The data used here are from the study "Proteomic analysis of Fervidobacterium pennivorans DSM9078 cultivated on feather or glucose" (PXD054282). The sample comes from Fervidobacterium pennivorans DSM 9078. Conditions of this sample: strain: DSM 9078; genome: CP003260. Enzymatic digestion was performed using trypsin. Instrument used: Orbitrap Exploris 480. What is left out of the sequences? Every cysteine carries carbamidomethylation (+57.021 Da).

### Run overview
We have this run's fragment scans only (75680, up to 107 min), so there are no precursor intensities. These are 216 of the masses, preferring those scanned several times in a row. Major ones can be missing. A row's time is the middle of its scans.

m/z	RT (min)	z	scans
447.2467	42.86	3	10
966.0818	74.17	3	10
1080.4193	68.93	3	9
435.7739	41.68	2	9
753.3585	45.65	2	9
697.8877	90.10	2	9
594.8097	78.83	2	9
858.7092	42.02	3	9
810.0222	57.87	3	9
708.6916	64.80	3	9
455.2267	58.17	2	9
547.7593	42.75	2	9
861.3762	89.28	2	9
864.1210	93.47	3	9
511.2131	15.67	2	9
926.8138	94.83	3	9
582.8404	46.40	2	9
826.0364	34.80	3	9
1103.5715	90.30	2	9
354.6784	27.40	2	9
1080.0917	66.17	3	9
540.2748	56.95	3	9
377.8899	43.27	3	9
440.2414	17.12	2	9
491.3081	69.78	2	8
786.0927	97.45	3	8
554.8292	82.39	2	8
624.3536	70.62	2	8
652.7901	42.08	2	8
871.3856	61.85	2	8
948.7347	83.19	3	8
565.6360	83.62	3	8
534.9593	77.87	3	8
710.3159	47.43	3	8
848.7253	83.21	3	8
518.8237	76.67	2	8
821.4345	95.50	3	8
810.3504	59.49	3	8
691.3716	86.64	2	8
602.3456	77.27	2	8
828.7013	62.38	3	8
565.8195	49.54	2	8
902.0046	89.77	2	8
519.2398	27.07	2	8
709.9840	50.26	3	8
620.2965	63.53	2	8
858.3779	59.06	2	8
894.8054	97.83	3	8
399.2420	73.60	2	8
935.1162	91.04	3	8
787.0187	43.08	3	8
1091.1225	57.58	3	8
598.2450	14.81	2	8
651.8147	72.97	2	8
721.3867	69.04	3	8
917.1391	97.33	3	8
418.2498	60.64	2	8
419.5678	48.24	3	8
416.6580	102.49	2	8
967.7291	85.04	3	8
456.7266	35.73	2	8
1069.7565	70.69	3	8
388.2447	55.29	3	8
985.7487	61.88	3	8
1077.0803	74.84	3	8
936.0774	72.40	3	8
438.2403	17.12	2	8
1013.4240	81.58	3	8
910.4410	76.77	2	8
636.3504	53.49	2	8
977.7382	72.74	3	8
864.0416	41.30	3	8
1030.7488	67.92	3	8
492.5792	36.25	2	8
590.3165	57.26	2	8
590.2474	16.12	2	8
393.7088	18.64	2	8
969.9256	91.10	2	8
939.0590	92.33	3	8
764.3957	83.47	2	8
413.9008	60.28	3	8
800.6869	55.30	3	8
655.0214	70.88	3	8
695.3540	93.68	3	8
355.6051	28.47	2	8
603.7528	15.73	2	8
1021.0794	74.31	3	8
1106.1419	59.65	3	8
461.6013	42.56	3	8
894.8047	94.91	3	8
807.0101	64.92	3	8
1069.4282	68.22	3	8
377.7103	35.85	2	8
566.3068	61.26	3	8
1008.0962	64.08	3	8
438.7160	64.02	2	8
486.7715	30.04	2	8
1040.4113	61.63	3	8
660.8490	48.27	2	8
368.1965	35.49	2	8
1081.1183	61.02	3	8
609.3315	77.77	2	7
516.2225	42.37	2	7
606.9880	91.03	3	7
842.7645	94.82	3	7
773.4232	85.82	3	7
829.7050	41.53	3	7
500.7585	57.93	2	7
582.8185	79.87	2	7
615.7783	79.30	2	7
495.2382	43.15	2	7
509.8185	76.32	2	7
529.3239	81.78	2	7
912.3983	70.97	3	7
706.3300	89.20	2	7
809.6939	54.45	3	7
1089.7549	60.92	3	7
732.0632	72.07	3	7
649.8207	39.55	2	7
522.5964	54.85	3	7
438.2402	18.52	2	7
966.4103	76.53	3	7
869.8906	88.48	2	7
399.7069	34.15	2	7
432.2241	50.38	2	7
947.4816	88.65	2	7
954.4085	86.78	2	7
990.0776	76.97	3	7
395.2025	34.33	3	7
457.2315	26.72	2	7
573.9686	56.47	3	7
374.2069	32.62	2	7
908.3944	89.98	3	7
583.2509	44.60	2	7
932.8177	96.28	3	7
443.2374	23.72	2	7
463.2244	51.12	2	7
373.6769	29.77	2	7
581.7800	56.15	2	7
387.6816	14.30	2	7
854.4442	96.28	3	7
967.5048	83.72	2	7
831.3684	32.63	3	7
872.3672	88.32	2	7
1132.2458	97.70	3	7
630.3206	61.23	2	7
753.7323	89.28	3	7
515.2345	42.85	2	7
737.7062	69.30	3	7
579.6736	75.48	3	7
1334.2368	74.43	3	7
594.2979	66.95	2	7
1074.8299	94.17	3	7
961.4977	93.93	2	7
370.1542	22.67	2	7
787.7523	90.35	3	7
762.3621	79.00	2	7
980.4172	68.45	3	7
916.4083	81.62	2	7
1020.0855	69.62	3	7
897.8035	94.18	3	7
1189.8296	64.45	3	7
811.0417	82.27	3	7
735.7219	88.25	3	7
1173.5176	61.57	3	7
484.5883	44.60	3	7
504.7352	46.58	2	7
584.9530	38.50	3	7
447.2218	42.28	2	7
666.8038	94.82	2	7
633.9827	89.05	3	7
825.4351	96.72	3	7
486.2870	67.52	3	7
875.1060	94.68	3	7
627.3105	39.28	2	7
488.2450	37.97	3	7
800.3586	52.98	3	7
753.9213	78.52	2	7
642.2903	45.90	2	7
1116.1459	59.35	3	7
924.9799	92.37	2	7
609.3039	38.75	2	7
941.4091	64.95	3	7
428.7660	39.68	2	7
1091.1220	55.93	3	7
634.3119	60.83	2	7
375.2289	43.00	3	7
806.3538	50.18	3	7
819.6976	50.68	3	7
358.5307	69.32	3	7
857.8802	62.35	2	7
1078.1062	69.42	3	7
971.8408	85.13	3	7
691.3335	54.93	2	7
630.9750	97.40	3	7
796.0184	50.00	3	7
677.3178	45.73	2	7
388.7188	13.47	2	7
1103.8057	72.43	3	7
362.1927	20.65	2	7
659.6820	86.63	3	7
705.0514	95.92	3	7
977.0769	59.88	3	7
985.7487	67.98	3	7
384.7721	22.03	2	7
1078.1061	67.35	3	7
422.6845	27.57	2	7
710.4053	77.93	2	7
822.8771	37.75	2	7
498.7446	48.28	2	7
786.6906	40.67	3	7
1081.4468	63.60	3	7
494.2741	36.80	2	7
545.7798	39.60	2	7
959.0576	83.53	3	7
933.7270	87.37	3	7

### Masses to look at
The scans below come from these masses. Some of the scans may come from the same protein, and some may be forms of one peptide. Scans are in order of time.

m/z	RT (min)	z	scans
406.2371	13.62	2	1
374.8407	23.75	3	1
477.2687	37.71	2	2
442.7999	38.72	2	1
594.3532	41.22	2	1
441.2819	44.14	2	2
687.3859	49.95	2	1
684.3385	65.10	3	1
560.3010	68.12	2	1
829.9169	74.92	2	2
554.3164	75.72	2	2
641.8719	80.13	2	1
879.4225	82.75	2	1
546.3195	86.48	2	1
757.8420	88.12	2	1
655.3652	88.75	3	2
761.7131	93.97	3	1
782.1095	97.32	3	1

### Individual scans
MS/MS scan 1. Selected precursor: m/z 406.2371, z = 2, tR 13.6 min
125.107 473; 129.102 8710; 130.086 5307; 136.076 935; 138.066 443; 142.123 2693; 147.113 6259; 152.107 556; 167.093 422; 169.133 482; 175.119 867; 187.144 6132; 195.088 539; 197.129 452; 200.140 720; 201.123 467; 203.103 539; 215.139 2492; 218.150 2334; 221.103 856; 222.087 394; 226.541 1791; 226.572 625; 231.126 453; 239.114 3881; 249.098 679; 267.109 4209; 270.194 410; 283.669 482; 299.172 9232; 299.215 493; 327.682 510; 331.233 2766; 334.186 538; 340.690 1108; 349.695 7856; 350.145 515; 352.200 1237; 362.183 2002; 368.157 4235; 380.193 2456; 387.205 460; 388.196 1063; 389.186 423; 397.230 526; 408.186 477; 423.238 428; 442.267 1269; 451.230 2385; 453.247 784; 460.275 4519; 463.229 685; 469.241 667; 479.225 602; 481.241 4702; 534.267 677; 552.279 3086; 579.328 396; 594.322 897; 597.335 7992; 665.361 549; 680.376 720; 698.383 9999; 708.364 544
Peaks accounted for: y1 +K (147.113), y2 +A (218.150), y3 +L (331.233), y4 +E (460.275), y5 +H (597.335), y5 2+ (299.172), y6 +T (698.383), y6 2+ (349.695), b2 +IT (215.139), b3 +H (352.200), b4 +E (481.241), b5 +L (594.322), b6 +A (665.361), y1-H2O (129.102), y1-NH3 (130.086), y2-H2O (200.140), y2-NH3 (201.123), y4-H2O (442.267), y5-H2O (579.328), y6-H2O (680.376), y6-H2O 2+ (340.690), b2-H2O (197.129), b3-H2O (334.186), b4-H2O (463.229), a2 (187.144), a4 (453.247), p-H2O 2+ (397.230), internal TH-H2O (221.103), internal TH (239.114), internal HE-H2O (249.098), internal HE (267.109), internal THE-H2O (350.145), internal HEL-H2O (362.183), internal THE (368.157), internal HEL (380.193), internal HELA (451.230)
Plausible peptides:
* ITHELAK - 99%
Protein: Cobalamin binding protein (Ferpe_0546, H9UAZ1)

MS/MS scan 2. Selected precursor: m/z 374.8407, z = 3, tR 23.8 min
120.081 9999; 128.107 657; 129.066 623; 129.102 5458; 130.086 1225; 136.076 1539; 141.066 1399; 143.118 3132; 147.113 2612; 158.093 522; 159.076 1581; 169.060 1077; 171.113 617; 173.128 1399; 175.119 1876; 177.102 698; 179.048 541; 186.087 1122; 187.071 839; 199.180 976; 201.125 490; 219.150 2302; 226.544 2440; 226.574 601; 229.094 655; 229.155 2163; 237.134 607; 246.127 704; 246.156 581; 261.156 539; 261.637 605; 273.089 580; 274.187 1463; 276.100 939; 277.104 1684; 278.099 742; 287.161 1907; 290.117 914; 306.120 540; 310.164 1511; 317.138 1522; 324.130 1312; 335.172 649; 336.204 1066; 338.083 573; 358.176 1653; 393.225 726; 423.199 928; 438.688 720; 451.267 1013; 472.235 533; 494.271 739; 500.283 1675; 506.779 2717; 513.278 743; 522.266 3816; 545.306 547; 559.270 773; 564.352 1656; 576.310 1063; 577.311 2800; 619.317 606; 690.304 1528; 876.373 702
Peaks accounted for: y1 +K (147.113), y3 +GM (335.172), y4 +H (472.235), y5 +S (559.270), y6 +M (690.304), y8 +GE (876.373), y8 2+ (438.688), y1-H2O (129.102), y1-NH3 (130.086), a2 (219.150), imm F (120.081)
Plausible peptides:
* FVGEMSHGMK - 99%
Protein: ABC-type multidrug transport system, ATPase component (Ferpe_0801, H9UBM4)

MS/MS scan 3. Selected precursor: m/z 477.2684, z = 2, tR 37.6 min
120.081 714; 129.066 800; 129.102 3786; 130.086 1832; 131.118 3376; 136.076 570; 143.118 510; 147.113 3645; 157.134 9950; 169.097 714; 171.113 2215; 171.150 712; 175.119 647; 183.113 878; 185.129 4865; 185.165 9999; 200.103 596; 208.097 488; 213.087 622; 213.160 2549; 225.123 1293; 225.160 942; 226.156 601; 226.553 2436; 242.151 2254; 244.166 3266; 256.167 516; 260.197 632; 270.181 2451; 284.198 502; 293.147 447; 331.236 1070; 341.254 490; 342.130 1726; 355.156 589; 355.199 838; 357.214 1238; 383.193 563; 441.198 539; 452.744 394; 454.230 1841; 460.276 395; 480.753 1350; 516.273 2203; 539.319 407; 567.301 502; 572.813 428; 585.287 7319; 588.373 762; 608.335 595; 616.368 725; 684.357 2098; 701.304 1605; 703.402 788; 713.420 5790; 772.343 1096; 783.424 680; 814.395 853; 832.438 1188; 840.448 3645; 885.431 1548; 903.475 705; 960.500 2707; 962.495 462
Peaks accounted for: y1 +K (147.113), y2 +P (244.166), y5 +PDE (585.287), y5 2+ (293.147), y6 +V (684.357), y7 +V (783.424), y8 +G (840.448), b2 +IG (171.113), b3 +V (270.181), y1-H2O (129.102), y1-NH3 (130.086), y2-H2O (226.156), y3-H2O (355.199), a2 (143.118), internal GVV (256.167), internal PDE (342.130), internal VPDE (441.198)
Plausible peptides:
* IGVVPDEPK - 99%
Protein: ABC-type multidrug transport system, ATPase component (Ferpe_0801, H9UBM4)
Likely co-fragmented peptide: VIAIAGAEDKEAIK, 3+, precursor 476.61. Ions: b2 (213.160), y2 (260.197), b3 (284.198), y3 (331.236), y4 (460.276), y5 (588.373), y6 (703.402), y7 (832.438), y8 (903.475), y9 (960.500)

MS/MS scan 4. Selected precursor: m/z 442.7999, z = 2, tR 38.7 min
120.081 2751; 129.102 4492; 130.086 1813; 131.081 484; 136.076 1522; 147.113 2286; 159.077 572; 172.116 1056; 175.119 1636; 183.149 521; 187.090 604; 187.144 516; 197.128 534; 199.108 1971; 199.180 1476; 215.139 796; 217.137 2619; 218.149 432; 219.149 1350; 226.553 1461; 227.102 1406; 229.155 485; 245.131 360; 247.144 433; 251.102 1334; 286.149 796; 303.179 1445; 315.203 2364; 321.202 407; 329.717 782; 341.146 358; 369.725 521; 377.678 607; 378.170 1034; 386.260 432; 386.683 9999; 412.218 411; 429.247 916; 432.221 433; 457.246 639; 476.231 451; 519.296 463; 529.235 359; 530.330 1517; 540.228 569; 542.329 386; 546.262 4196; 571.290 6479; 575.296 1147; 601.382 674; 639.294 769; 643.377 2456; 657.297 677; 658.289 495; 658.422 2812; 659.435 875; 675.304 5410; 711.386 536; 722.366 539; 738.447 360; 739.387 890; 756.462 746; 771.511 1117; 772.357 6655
Peaks accounted for: y1 +R (175.119), y4 +ELL (530.330), y5 +K (658.422), y5 2+ (329.717), y6 +L (771.511), y6 2+ (386.260), y5-NH3 2+ (321.202), a2 (199.180)
Plausible peptides:
* ILKELLR - 50%
* another sequence or form - 50%
Protein: ABC-type multidrug transport system, ATPase component (Ferpe_0801, H9UBM4), if the peptide is right

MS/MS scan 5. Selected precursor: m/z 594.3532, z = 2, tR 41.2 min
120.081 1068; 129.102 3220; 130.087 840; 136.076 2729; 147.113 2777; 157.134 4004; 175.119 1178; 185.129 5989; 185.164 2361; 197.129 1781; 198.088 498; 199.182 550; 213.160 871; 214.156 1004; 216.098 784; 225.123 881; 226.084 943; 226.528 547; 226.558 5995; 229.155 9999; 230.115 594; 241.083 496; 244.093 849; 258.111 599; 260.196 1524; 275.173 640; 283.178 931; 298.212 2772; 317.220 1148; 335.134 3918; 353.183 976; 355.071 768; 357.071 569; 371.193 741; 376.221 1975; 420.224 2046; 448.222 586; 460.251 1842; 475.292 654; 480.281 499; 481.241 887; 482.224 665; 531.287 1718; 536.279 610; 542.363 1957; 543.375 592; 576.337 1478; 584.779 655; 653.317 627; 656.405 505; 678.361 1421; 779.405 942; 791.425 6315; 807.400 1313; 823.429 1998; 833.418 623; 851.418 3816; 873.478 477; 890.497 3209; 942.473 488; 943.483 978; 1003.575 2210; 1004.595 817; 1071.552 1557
Peaks accounted for: y1 +K (147.113), y2 +Q (275.173), y3 +T (376.221), y4 +V (475.292), y5 +T (576.337), y7 +SQ (791.425), y8 +V (890.497), y9 +L (1003.575), b2 +AL (185.129), b3 +L (298.212), y1-H2O (129.102), y1-NH3 (130.087), y8-NH3 (873.478), a2 (157.134)
Plausible peptides:
* ALLVSQTVTQK - 99%
Protein: Cobalamin binding protein (Ferpe_0546, H9UAZ1)

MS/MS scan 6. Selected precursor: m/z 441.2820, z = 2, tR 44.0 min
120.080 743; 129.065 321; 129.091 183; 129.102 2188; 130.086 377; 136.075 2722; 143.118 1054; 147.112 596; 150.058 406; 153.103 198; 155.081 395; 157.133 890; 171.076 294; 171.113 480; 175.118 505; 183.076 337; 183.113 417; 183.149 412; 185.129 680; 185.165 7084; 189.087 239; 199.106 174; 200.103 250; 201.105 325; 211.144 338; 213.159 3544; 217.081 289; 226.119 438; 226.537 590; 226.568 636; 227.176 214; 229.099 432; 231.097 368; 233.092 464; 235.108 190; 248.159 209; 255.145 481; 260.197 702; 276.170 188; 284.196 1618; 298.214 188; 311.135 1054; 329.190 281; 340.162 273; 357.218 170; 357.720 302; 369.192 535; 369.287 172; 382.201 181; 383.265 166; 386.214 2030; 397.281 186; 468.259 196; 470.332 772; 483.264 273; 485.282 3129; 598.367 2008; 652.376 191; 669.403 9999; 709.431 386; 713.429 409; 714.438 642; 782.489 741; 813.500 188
Peaks accounted for: y1 +R (175.118), y3 +GP (329.190), y4 +G (386.214), y5 +V (485.282), y6 +I (598.367), y7 +A (669.403), y8 +I (782.489), b2 +VI (213.159), b3 +A (284.196), b4 +I (397.281), y2-NH3 (255.145), y4-NH3 (369.192), y5-NH3 (468.259), y7-NH3 (652.376), a2 (185.165), a4 (369.287), internal GP (155.081), internal IA-CO (157.133), internal IA (185.129), internal IAI (298.214)
Plausible peptides:
* VIAIVGGPR - 99%
Protein: Cobalamin binding protein (Ferpe_0546, H9UAZ1)

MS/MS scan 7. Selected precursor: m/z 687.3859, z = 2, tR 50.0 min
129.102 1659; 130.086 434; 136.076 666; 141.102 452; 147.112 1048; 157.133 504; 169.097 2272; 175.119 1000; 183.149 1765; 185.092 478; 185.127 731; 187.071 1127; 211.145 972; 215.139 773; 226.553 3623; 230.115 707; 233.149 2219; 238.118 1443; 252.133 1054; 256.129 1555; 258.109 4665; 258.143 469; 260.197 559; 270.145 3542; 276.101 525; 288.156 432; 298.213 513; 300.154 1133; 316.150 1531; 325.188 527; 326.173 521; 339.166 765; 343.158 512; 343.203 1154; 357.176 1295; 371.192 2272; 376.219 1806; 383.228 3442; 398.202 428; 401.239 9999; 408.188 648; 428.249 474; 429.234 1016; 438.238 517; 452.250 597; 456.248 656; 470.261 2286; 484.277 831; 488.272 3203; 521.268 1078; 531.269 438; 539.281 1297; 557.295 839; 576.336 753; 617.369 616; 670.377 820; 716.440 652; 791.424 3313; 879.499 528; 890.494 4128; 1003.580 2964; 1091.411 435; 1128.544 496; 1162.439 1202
Against scan 5, this peptide measures about 186.07 Da heavier. Shared peaks include that scan's y1, y3, y5, y7, y8 and y9. Shifted by that mass: that scan's b2 to 371.192 (b4 here), b3 to 484.277 (b5 here).
Peaks accounted for: y1 +K (147.112), y3 +TQ (376.219), y5 +TV (576.336), y7 +SQ (791.424), y8 +V (890.494), y9 +L (1003.580), b2 +AD (187.071), b3 +A (258.109), b4 +L (371.192), b5 +L (484.277), b7 +VS (670.377), y1-H2O (129.102), y1-NH3 (130.086), y2-NH3 (258.143), a3 (230.115), internal ALL (298.213), internal DAL (300.154), internal LVSQ (428.249)
Plausible peptides:
* ADALLVSQTVTQK - 99%
Protein: Cobalamin binding protein (Ferpe_0546, H9UAZ1)

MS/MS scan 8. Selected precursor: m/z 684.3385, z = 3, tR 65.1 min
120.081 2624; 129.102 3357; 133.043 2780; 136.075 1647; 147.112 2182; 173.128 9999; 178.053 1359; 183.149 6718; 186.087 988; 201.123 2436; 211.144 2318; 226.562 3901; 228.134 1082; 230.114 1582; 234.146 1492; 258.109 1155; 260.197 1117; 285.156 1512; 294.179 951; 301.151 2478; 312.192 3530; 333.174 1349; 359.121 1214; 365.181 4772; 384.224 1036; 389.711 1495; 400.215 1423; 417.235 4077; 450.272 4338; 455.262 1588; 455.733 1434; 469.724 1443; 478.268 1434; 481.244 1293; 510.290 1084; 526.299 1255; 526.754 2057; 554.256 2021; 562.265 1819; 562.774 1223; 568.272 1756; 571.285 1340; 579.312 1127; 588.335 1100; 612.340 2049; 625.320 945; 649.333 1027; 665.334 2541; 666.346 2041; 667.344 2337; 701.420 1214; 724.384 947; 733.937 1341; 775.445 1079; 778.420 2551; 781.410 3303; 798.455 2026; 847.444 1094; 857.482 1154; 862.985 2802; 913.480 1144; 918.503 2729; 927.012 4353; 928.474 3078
Peaks accounted for: y1 +K (147.112), y2 +S (234.146), y4 +YL (510.290), y5 +D (625.320), y6 +V (724.384), y7 +G (781.410), y8 +F (928.474), b5 (665.334), b5 2+ (333.174), b6 +L (778.420), b6 2+ (389.711), b7 2+ +C (469.724), b8 2+ +N (526.754), b9 2+ +A (562.265), y1-H2O (129.102), y8-H2O 2+ (455.733), imm F (120.081), imm C(cam) (133.043), imm Y (136.075)
Plausible peptides:
* HRIEELCNAFGVDYLSK - 99%
Protein: ABC-type multidrug transport system, ATPase component (Ferpe_0801, H9UBM4)

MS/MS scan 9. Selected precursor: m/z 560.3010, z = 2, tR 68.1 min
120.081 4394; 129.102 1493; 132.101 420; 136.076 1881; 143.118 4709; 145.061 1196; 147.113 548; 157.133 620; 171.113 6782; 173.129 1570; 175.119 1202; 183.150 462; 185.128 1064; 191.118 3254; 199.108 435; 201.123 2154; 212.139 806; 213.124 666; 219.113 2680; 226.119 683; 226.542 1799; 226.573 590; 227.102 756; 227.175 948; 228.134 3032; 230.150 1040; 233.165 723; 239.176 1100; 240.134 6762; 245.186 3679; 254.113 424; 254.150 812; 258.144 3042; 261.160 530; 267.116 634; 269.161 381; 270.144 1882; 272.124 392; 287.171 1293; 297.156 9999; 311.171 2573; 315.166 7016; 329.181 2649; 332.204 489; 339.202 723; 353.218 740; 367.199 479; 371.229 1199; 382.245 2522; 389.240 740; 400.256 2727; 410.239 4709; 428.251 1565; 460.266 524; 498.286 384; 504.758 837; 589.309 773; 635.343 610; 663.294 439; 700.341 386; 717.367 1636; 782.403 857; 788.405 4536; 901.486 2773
Peaks accounted for: y1 +R (175.119), y3 +WV (460.266), y4 +E (589.309), y5 +Q (717.367), y6 +A (788.405), y7 +I (901.486), b2 +AF (219.113), y5-NH3 (700.341), a2 (191.118), imm F (120.081)
Plausible peptides:
* AFIAQEWVR - 99%
Protein: Cobalamin binding protein (Ferpe_0546, H9UAZ1)

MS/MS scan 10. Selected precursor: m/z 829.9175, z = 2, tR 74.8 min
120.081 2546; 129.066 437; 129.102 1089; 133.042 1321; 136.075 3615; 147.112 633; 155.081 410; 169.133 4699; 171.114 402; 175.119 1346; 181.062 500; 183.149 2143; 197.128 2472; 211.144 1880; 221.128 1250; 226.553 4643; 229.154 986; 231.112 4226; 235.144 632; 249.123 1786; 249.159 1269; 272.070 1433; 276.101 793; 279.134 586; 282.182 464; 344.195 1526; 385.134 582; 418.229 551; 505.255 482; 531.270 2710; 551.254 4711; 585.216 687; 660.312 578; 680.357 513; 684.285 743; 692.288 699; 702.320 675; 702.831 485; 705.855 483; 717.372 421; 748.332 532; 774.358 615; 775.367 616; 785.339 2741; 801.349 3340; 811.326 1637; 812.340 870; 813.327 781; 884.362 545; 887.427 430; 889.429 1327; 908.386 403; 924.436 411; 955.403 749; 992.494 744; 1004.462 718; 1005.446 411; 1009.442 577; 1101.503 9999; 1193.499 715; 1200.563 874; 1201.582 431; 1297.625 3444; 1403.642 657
Peaks accounted for: y1 +K (147.112), y4 +EAA (418.229), y7 +EAV (717.372), y9 +GD (889.429), y10 +D (1004.462), y11 +P (1101.503), y11 2+ (551.254), y12 +V (1200.563), y13 +P (1297.625), y14 2+ +L (705.855), b2 +FT (249.123), y1-H2O (129.102), b2-H2O (231.112), b3-H2O (344.195), b9-H2O (924.436), a2 (221.128), internal PDGD (385.134), internal PDGDEA (585.216), imm F (120.081)
Plausible peptides:
* FTLPVPDGDEAVEAAK - 99%
Protein: Cobalamin binding protein (Ferpe_0546, H9UAZ1)

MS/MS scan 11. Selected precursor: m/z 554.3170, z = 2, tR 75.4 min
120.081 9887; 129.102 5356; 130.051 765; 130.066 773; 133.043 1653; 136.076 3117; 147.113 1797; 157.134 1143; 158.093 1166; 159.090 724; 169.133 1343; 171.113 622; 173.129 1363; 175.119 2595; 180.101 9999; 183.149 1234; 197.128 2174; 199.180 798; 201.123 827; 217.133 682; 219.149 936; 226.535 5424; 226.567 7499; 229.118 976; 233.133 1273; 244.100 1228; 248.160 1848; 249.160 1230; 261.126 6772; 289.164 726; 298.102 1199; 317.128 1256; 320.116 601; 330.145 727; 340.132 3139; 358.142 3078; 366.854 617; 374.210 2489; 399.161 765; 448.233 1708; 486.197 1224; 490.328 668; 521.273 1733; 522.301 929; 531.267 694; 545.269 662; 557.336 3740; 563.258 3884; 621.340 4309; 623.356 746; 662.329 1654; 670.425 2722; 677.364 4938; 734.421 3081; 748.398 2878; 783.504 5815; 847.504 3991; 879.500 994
Peaks accounted for: y1 +R (175.119), y5 (621.340), y6 +I (734.421), y7 +L (847.504), b2 +LM(ox) (261.126), b3 +L (374.210), y1-NH3 (158.093), y5-CH4SO (557.336), y6-CH4SO (670.425), y7-CH4SO (783.504), b2-CH4SO (197.128), a2 (233.133)
Plausible peptides:
* LM(ox)LISVLM(ox)R - 98%
Protein: ABC-type multidrug transport system, ATPase component (Ferpe_0801, H9UBM4)

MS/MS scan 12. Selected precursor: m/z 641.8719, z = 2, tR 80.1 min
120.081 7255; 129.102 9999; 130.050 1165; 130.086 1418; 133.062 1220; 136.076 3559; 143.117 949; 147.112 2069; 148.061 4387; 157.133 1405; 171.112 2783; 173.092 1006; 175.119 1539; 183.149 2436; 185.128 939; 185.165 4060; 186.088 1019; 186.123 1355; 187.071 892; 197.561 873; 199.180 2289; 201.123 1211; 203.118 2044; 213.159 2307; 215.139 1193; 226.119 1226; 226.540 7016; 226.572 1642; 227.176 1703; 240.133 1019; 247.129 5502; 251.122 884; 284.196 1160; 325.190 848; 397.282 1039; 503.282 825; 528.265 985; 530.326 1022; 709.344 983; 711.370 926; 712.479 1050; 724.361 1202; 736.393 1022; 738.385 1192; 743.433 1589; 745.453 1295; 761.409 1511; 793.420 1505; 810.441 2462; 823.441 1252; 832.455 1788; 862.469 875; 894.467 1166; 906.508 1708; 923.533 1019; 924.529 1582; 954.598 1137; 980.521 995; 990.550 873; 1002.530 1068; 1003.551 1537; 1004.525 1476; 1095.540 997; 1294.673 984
Peaks accounted for: y1 +E (148.061), y2 +V (247.129), b2 +VA (171.112), b3 +I (284.196), b4 +I (397.282), b8 (810.441), b9 +I (923.533), y1-H2O (130.050), b8-NH3 (793.420), b9-NH3 (906.508), a2 (143.117)
Plausible peptides:
* VAIINNGQIIVE - 99%
Protein: ABC-type multidrug transport system, ATPase component (Ferpe_0801, H9UBM4)

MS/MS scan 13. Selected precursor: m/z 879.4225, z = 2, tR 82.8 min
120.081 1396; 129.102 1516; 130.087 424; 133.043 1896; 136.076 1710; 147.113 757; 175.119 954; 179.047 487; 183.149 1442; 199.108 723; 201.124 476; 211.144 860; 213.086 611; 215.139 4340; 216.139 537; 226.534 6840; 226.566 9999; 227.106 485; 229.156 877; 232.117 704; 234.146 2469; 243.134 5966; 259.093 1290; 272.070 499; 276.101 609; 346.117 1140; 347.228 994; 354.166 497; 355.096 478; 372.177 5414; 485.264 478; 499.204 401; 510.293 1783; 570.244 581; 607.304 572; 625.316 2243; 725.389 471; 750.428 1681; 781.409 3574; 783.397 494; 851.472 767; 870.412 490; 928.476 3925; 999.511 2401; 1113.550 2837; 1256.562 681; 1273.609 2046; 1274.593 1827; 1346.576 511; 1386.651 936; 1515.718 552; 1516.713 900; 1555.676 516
Compared with scan 8, the neutral mass is about 293.16 Da lighter. The peaks in common include scan 8's y1, y2, y4, y5, y7 and y8. Moved by the same mass: that scan's b5 to 372.177 (b3 here), b6 to 485.264 (b4 here).
Peaks accounted for: y1 +K (147.113), y2 +S (234.146), y3 +L (347.228), y4 +Y (510.293), y5 +D (625.316), y7 +GV (781.409), y8 +F (928.476), y9 +A (999.511), y10 +N (1113.550), y12 +LC (1386.651), y13 +E (1515.718), b2 +IE (243.134), b3 +E (372.177), b4 +L (485.264), y1-H2O (129.102), y1-NH3 (130.087), y5-H2O (607.304), y11-NH3 (1256.562), b3-H2O (354.166), a2 (215.139), p-H2O 2+ (870.412), internal LS (201.124), internal EE (259.093), internal CNA (346.117), imm F (120.081), imm C(cam) (133.043), imm Y (136.076), y13 iso1 (1516.713)
Plausible peptides:
* IEELCNAFGVDYLSK - 99%
Protein: ABC-type multidrug transport system, ATPase component (Ferpe_0801, H9UBM4)

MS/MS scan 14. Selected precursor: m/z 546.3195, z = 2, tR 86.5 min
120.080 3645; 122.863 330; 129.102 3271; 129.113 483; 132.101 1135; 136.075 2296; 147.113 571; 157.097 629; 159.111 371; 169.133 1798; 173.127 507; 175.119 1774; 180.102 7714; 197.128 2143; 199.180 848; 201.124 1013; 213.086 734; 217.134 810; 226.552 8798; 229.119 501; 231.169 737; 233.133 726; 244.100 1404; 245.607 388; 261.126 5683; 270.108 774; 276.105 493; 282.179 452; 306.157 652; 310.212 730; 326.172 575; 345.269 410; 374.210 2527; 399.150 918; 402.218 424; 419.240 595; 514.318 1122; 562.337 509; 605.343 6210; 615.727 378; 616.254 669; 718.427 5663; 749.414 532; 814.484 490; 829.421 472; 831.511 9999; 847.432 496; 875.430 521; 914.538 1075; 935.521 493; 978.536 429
Against scan 11, the neutral mass is about 16.00 Da lighter. The peaks in common include that scan's b2, b3 and y1. Moved by the same mass: scan 11's y5 to 605.343, y6 to 718.427, y7 to 831.511.
Peaks accounted for: y1 +R (175.119), y2 +M (306.157), y3 +L (419.240), y5 +SV (605.343), y6 +I (718.427), y7 +L (831.511), y8 +M(ox) (978.536), b2 +LM(ox) (261.126), b3 +L (374.210), y3-NH3 (402.218), y7-NH3 (814.484), b2-CH4SO (197.128), b3-CH4SO (310.212), a2 (233.133), p-CH4SO 2+ (514.318), internal IS-CO (173.127), internal IS (201.124), imm R (129.113)
Plausible peptides:
* LM(ox)LISVLMR - 99%
Protein: ABC-type multidrug transport system, ATPase component (Ferpe_0801, H9UBM4)

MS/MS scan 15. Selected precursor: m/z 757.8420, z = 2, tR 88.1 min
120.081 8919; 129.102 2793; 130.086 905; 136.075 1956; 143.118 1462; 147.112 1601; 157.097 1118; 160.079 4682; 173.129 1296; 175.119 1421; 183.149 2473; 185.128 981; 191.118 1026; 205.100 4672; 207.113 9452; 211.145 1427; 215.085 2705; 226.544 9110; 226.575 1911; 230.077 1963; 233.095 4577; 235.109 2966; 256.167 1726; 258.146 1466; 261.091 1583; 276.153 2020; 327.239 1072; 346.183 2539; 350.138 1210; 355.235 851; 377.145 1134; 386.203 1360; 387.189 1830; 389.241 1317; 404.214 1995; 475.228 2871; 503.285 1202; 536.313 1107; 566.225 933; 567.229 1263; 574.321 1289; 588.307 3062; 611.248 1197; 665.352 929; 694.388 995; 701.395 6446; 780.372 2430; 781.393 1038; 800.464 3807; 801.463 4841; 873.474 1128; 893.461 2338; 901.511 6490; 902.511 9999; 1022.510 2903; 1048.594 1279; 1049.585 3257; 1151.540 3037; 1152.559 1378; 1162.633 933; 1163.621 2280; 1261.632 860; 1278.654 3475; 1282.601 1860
Peaks accounted for: y1 +K (147.112), y2 +E (276.153), y3 +I (389.241), y4 +F (536.313), y5 +E (665.352), y6 +D (780.372), y7 +I (893.461), y8 +E (1022.510), y9 +E (1151.540), y10 +M (1282.601), b2 +MT (233.095), y1-H2O (129.102), y1-NH3 (130.086), y2-H2O (258.146), b2-H2O (215.085), a2 (205.100), imm F (120.081)
Plausible peptides:
* MTMEEIDEFIEK - 99%
Protein: Cobalamin binding protein (Ferpe_0546, H9UAZ1)
Likely co-fragmented peptide: SFDNFTVLLENGR, 2+, precursor 756.38. Ions: y1 (175.119), b2 (235.109), y3 (346.183), y4 (475.228), y5 (588.307), b5 (611.248), y6 (701.395), y7 (800.464), y8 (901.511)

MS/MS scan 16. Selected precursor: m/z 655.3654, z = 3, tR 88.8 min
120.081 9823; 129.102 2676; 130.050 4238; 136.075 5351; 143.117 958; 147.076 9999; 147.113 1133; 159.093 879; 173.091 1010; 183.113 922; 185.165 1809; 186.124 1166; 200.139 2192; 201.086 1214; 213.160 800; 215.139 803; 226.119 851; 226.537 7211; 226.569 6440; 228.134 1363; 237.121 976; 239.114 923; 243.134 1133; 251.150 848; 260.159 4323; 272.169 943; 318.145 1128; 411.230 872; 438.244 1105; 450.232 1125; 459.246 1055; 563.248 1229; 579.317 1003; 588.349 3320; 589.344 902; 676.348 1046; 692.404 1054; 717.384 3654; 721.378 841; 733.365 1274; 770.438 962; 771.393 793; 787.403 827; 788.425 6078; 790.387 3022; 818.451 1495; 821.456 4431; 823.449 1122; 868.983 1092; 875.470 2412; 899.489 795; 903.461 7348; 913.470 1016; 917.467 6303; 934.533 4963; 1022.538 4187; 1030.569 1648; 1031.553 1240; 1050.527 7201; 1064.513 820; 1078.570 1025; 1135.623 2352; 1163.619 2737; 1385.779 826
Peaks accounted for: y1 +K (147.113), y5 (588.349), y6 +E (717.384), y7 +A (788.425), y8 +E (917.467), y8 2+ (459.246), y9 +L (1030.569), y12 +IEL (1385.779), y14 2+ +HL (818.451), y15 2+ +T (868.983), b2 +NL (228.134), b5 +THL (579.317), b6 +I (692.404), b7 +E (821.456), b7 2+ (411.230), b8 +L (934.533), y1-H2O (129.102), y7-NH3 (771.393), y8-H2O 2+ (450.232), a2 (200.139)
Plausible peptides:
* NLTHLIELLEAEGIRDK - 99%
Protein: Cobalamin binding protein (Ferpe_0546, H9UAZ1)

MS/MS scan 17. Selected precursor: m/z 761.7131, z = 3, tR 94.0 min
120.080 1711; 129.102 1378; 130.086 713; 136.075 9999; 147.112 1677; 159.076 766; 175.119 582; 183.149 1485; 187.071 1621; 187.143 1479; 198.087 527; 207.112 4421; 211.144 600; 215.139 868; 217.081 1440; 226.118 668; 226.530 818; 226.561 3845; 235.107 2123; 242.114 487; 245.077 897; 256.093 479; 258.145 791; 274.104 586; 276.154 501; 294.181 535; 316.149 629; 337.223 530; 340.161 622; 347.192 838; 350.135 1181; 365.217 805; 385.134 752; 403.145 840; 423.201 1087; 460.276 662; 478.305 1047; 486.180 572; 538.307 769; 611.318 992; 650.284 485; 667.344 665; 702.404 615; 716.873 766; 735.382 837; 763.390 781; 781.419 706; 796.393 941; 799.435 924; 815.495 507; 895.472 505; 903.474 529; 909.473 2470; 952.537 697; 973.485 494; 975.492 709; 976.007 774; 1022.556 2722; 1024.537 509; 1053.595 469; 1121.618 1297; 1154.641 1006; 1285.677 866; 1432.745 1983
Peaks accounted for: y1 +K (147.112), y2 +E (276.154), y3 +A (347.192), y4 +I (460.276), y6 +LE (702.404), y7 +I (815.495), y8 +H (952.537), y9 +T (1053.595), y10 +T (1154.641), y11 +M (1285.677), y12 +F (1432.745), y12 2+ (716.873), b2 +YA (235.107), b3 +D (350.135), y1-H2O (129.102), y1-NH3 (130.086), y2-H2O (258.145), a2 (207.112), internal GT (159.076), internal TI-CO (187.143), internal TI (215.139), internal DE-CO (217.081), internal DE (245.077), internal TTH (340.161), imm F (120.080), imm Y (136.075)
Plausible peptides:
* YADEGTTIFMTTHILEIAEK - 99%
Protein: ABC-type multidrug transport system, ATPase component (Ferpe_0801, H9UBM4)
Likely co-fragmented peptide: GESEVIIEEFMIK, 2+, precursor 762.39. Ions: b2 (187.071), b3 (274.104), b4 (403.145), y4 (538.307), y5 (667.344), y6 (796.393), y7 (909.473), y8 (1022.556), y9 (1121.618)

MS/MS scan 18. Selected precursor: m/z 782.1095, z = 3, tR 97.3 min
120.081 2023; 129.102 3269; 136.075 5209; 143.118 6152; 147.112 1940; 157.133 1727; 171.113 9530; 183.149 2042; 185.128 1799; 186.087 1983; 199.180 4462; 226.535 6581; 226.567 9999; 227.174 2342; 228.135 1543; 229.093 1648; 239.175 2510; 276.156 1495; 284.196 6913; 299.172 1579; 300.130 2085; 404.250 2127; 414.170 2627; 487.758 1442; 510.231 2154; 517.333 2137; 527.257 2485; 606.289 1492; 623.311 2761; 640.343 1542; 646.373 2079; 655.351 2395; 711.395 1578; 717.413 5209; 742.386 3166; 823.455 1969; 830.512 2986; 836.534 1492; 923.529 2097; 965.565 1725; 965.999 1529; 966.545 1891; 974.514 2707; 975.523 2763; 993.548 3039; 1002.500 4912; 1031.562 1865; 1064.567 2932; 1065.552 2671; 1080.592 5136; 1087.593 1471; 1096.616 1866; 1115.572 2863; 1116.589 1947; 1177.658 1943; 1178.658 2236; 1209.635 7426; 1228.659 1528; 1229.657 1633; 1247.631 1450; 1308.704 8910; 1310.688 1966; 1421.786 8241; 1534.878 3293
Relative to scan 12, this peptide measures about 1061.58 Da heavier. Recurring here: scan 12's b2, b3 and b9. Moved by the same mass: scan 12's y1 to 1209.635 (y10 here), y2 to 1308.704 (y11 here).
Peaks accounted for: y1 +K (147.112), y2 +E (276.156), y3 +K (404.250), y4 +L (517.333), y5 +E (646.373), y6 +A (717.413), y9 +SYI (1080.592), y10 +E (1209.635), y11 +V (1308.704), y12 +I (1421.786), y12 2+ (711.395), y13 +I (1534.878), y17 2+ (974.514), b2 +VA (171.113), b3 +I (284.196), b9 (923.529), y1-H2O (129.102), y14-NH3 2+ (823.455), y17-NH3 2+ (965.999), a2 (143.118), internal AI-CO (157.133), internal AI (185.128), internal GQ (186.087), internal II-CO (199.180), internal II (227.174), internal IN (228.135), internal NN (229.093), internal GQI (299.172), internal NGQ (300.130), internal NNGQ (414.170), imm Y (136.075)
Plausible peptides:
* VAIINNGQIIVESYIAELKEK - 99%
Protein: ABC-type multidrug transport system, ATPase component (Ferpe_0801, H9UBM4)

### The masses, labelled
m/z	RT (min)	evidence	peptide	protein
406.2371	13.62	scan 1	ITHELAK	Cobalamin binding protein (H9UAZ1)
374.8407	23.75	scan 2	FVGEMSHGMK	ABC-type multidrug transport system, ATPase component (H9UBM4)
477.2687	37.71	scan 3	IGVVPDEPK	ABC-type multidrug transport system, ATPase component (H9UBM4)
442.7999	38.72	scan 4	ILKELLR (only a guess)	ABC-type multidrug transport system, ATPase component (H9UBM4), if the peptide is right
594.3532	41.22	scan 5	ALLVSQTVTQK	Cobalamin binding protein (H9UAZ1)
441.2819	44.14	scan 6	VIAIVGGPR	Cobalamin binding protein (H9UAZ1)
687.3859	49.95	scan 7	ADALLVSQTVTQK	Cobalamin binding protein (H9UAZ1)
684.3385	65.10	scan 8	HRIEELCNAFGVDYLSK	ABC-type multidrug transport system, ATPase component (H9UBM4)
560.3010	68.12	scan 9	AFIAQEWVR	Cobalamin binding protein (H9UAZ1)
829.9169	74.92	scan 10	FTLPVPDGDEAVEAAK	Cobalamin binding protein (H9UAZ1)
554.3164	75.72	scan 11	LM(ox)LISVLM(ox)R	ABC-type multidrug transport system, ATPase component (H9UBM4)
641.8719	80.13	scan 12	VAIINNGQIIVE	ABC-type multidrug transport system, ATPase component (H9UBM4)
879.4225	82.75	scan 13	IEELCNAFGVDYLSK	ABC-type multidrug transport system, ATPase component (H9UBM4)
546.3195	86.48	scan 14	LM(ox)LISVLMR	ABC-type multidrug transport system, ATPase component (H9UBM4)
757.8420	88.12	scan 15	MTMEEIDEFIEK	Cobalamin binding protein (H9UAZ1)
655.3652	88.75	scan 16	NLTHLIELLEAEGIRDK	Cobalamin binding protein (H9UAZ1)
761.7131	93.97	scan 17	YADEGTTIFMTTHILEIAEK	ABC-type multidrug transport system, ATPase component (H9UBM4)
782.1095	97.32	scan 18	VAIINNGQIIVESYIAELKEK	ABC-type multidrug transport system, ATPase component (H9UBM4)

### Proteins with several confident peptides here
- Scans 1, 5, 6, 7, 9, 10, 15 and 16: 8 peptides of Cobalamin binding protein (Ferpe_0546, H9UAZ1). These scans cover residues 38-53, 104-115, 181-193, 199-231 and 250-258 of its 264 residues.
- Scans 2, 3, 8, 11, 12, 13, 14, 17 and 18: 8 peptides of ABC-type multidrug transport system, ATPase component (Ferpe_0801, H9UBM4). These scans cover residues 80-88, 115-141, 144-152, 181-200 and 205-225 of its 250 residues. Scan 4 may belong here too.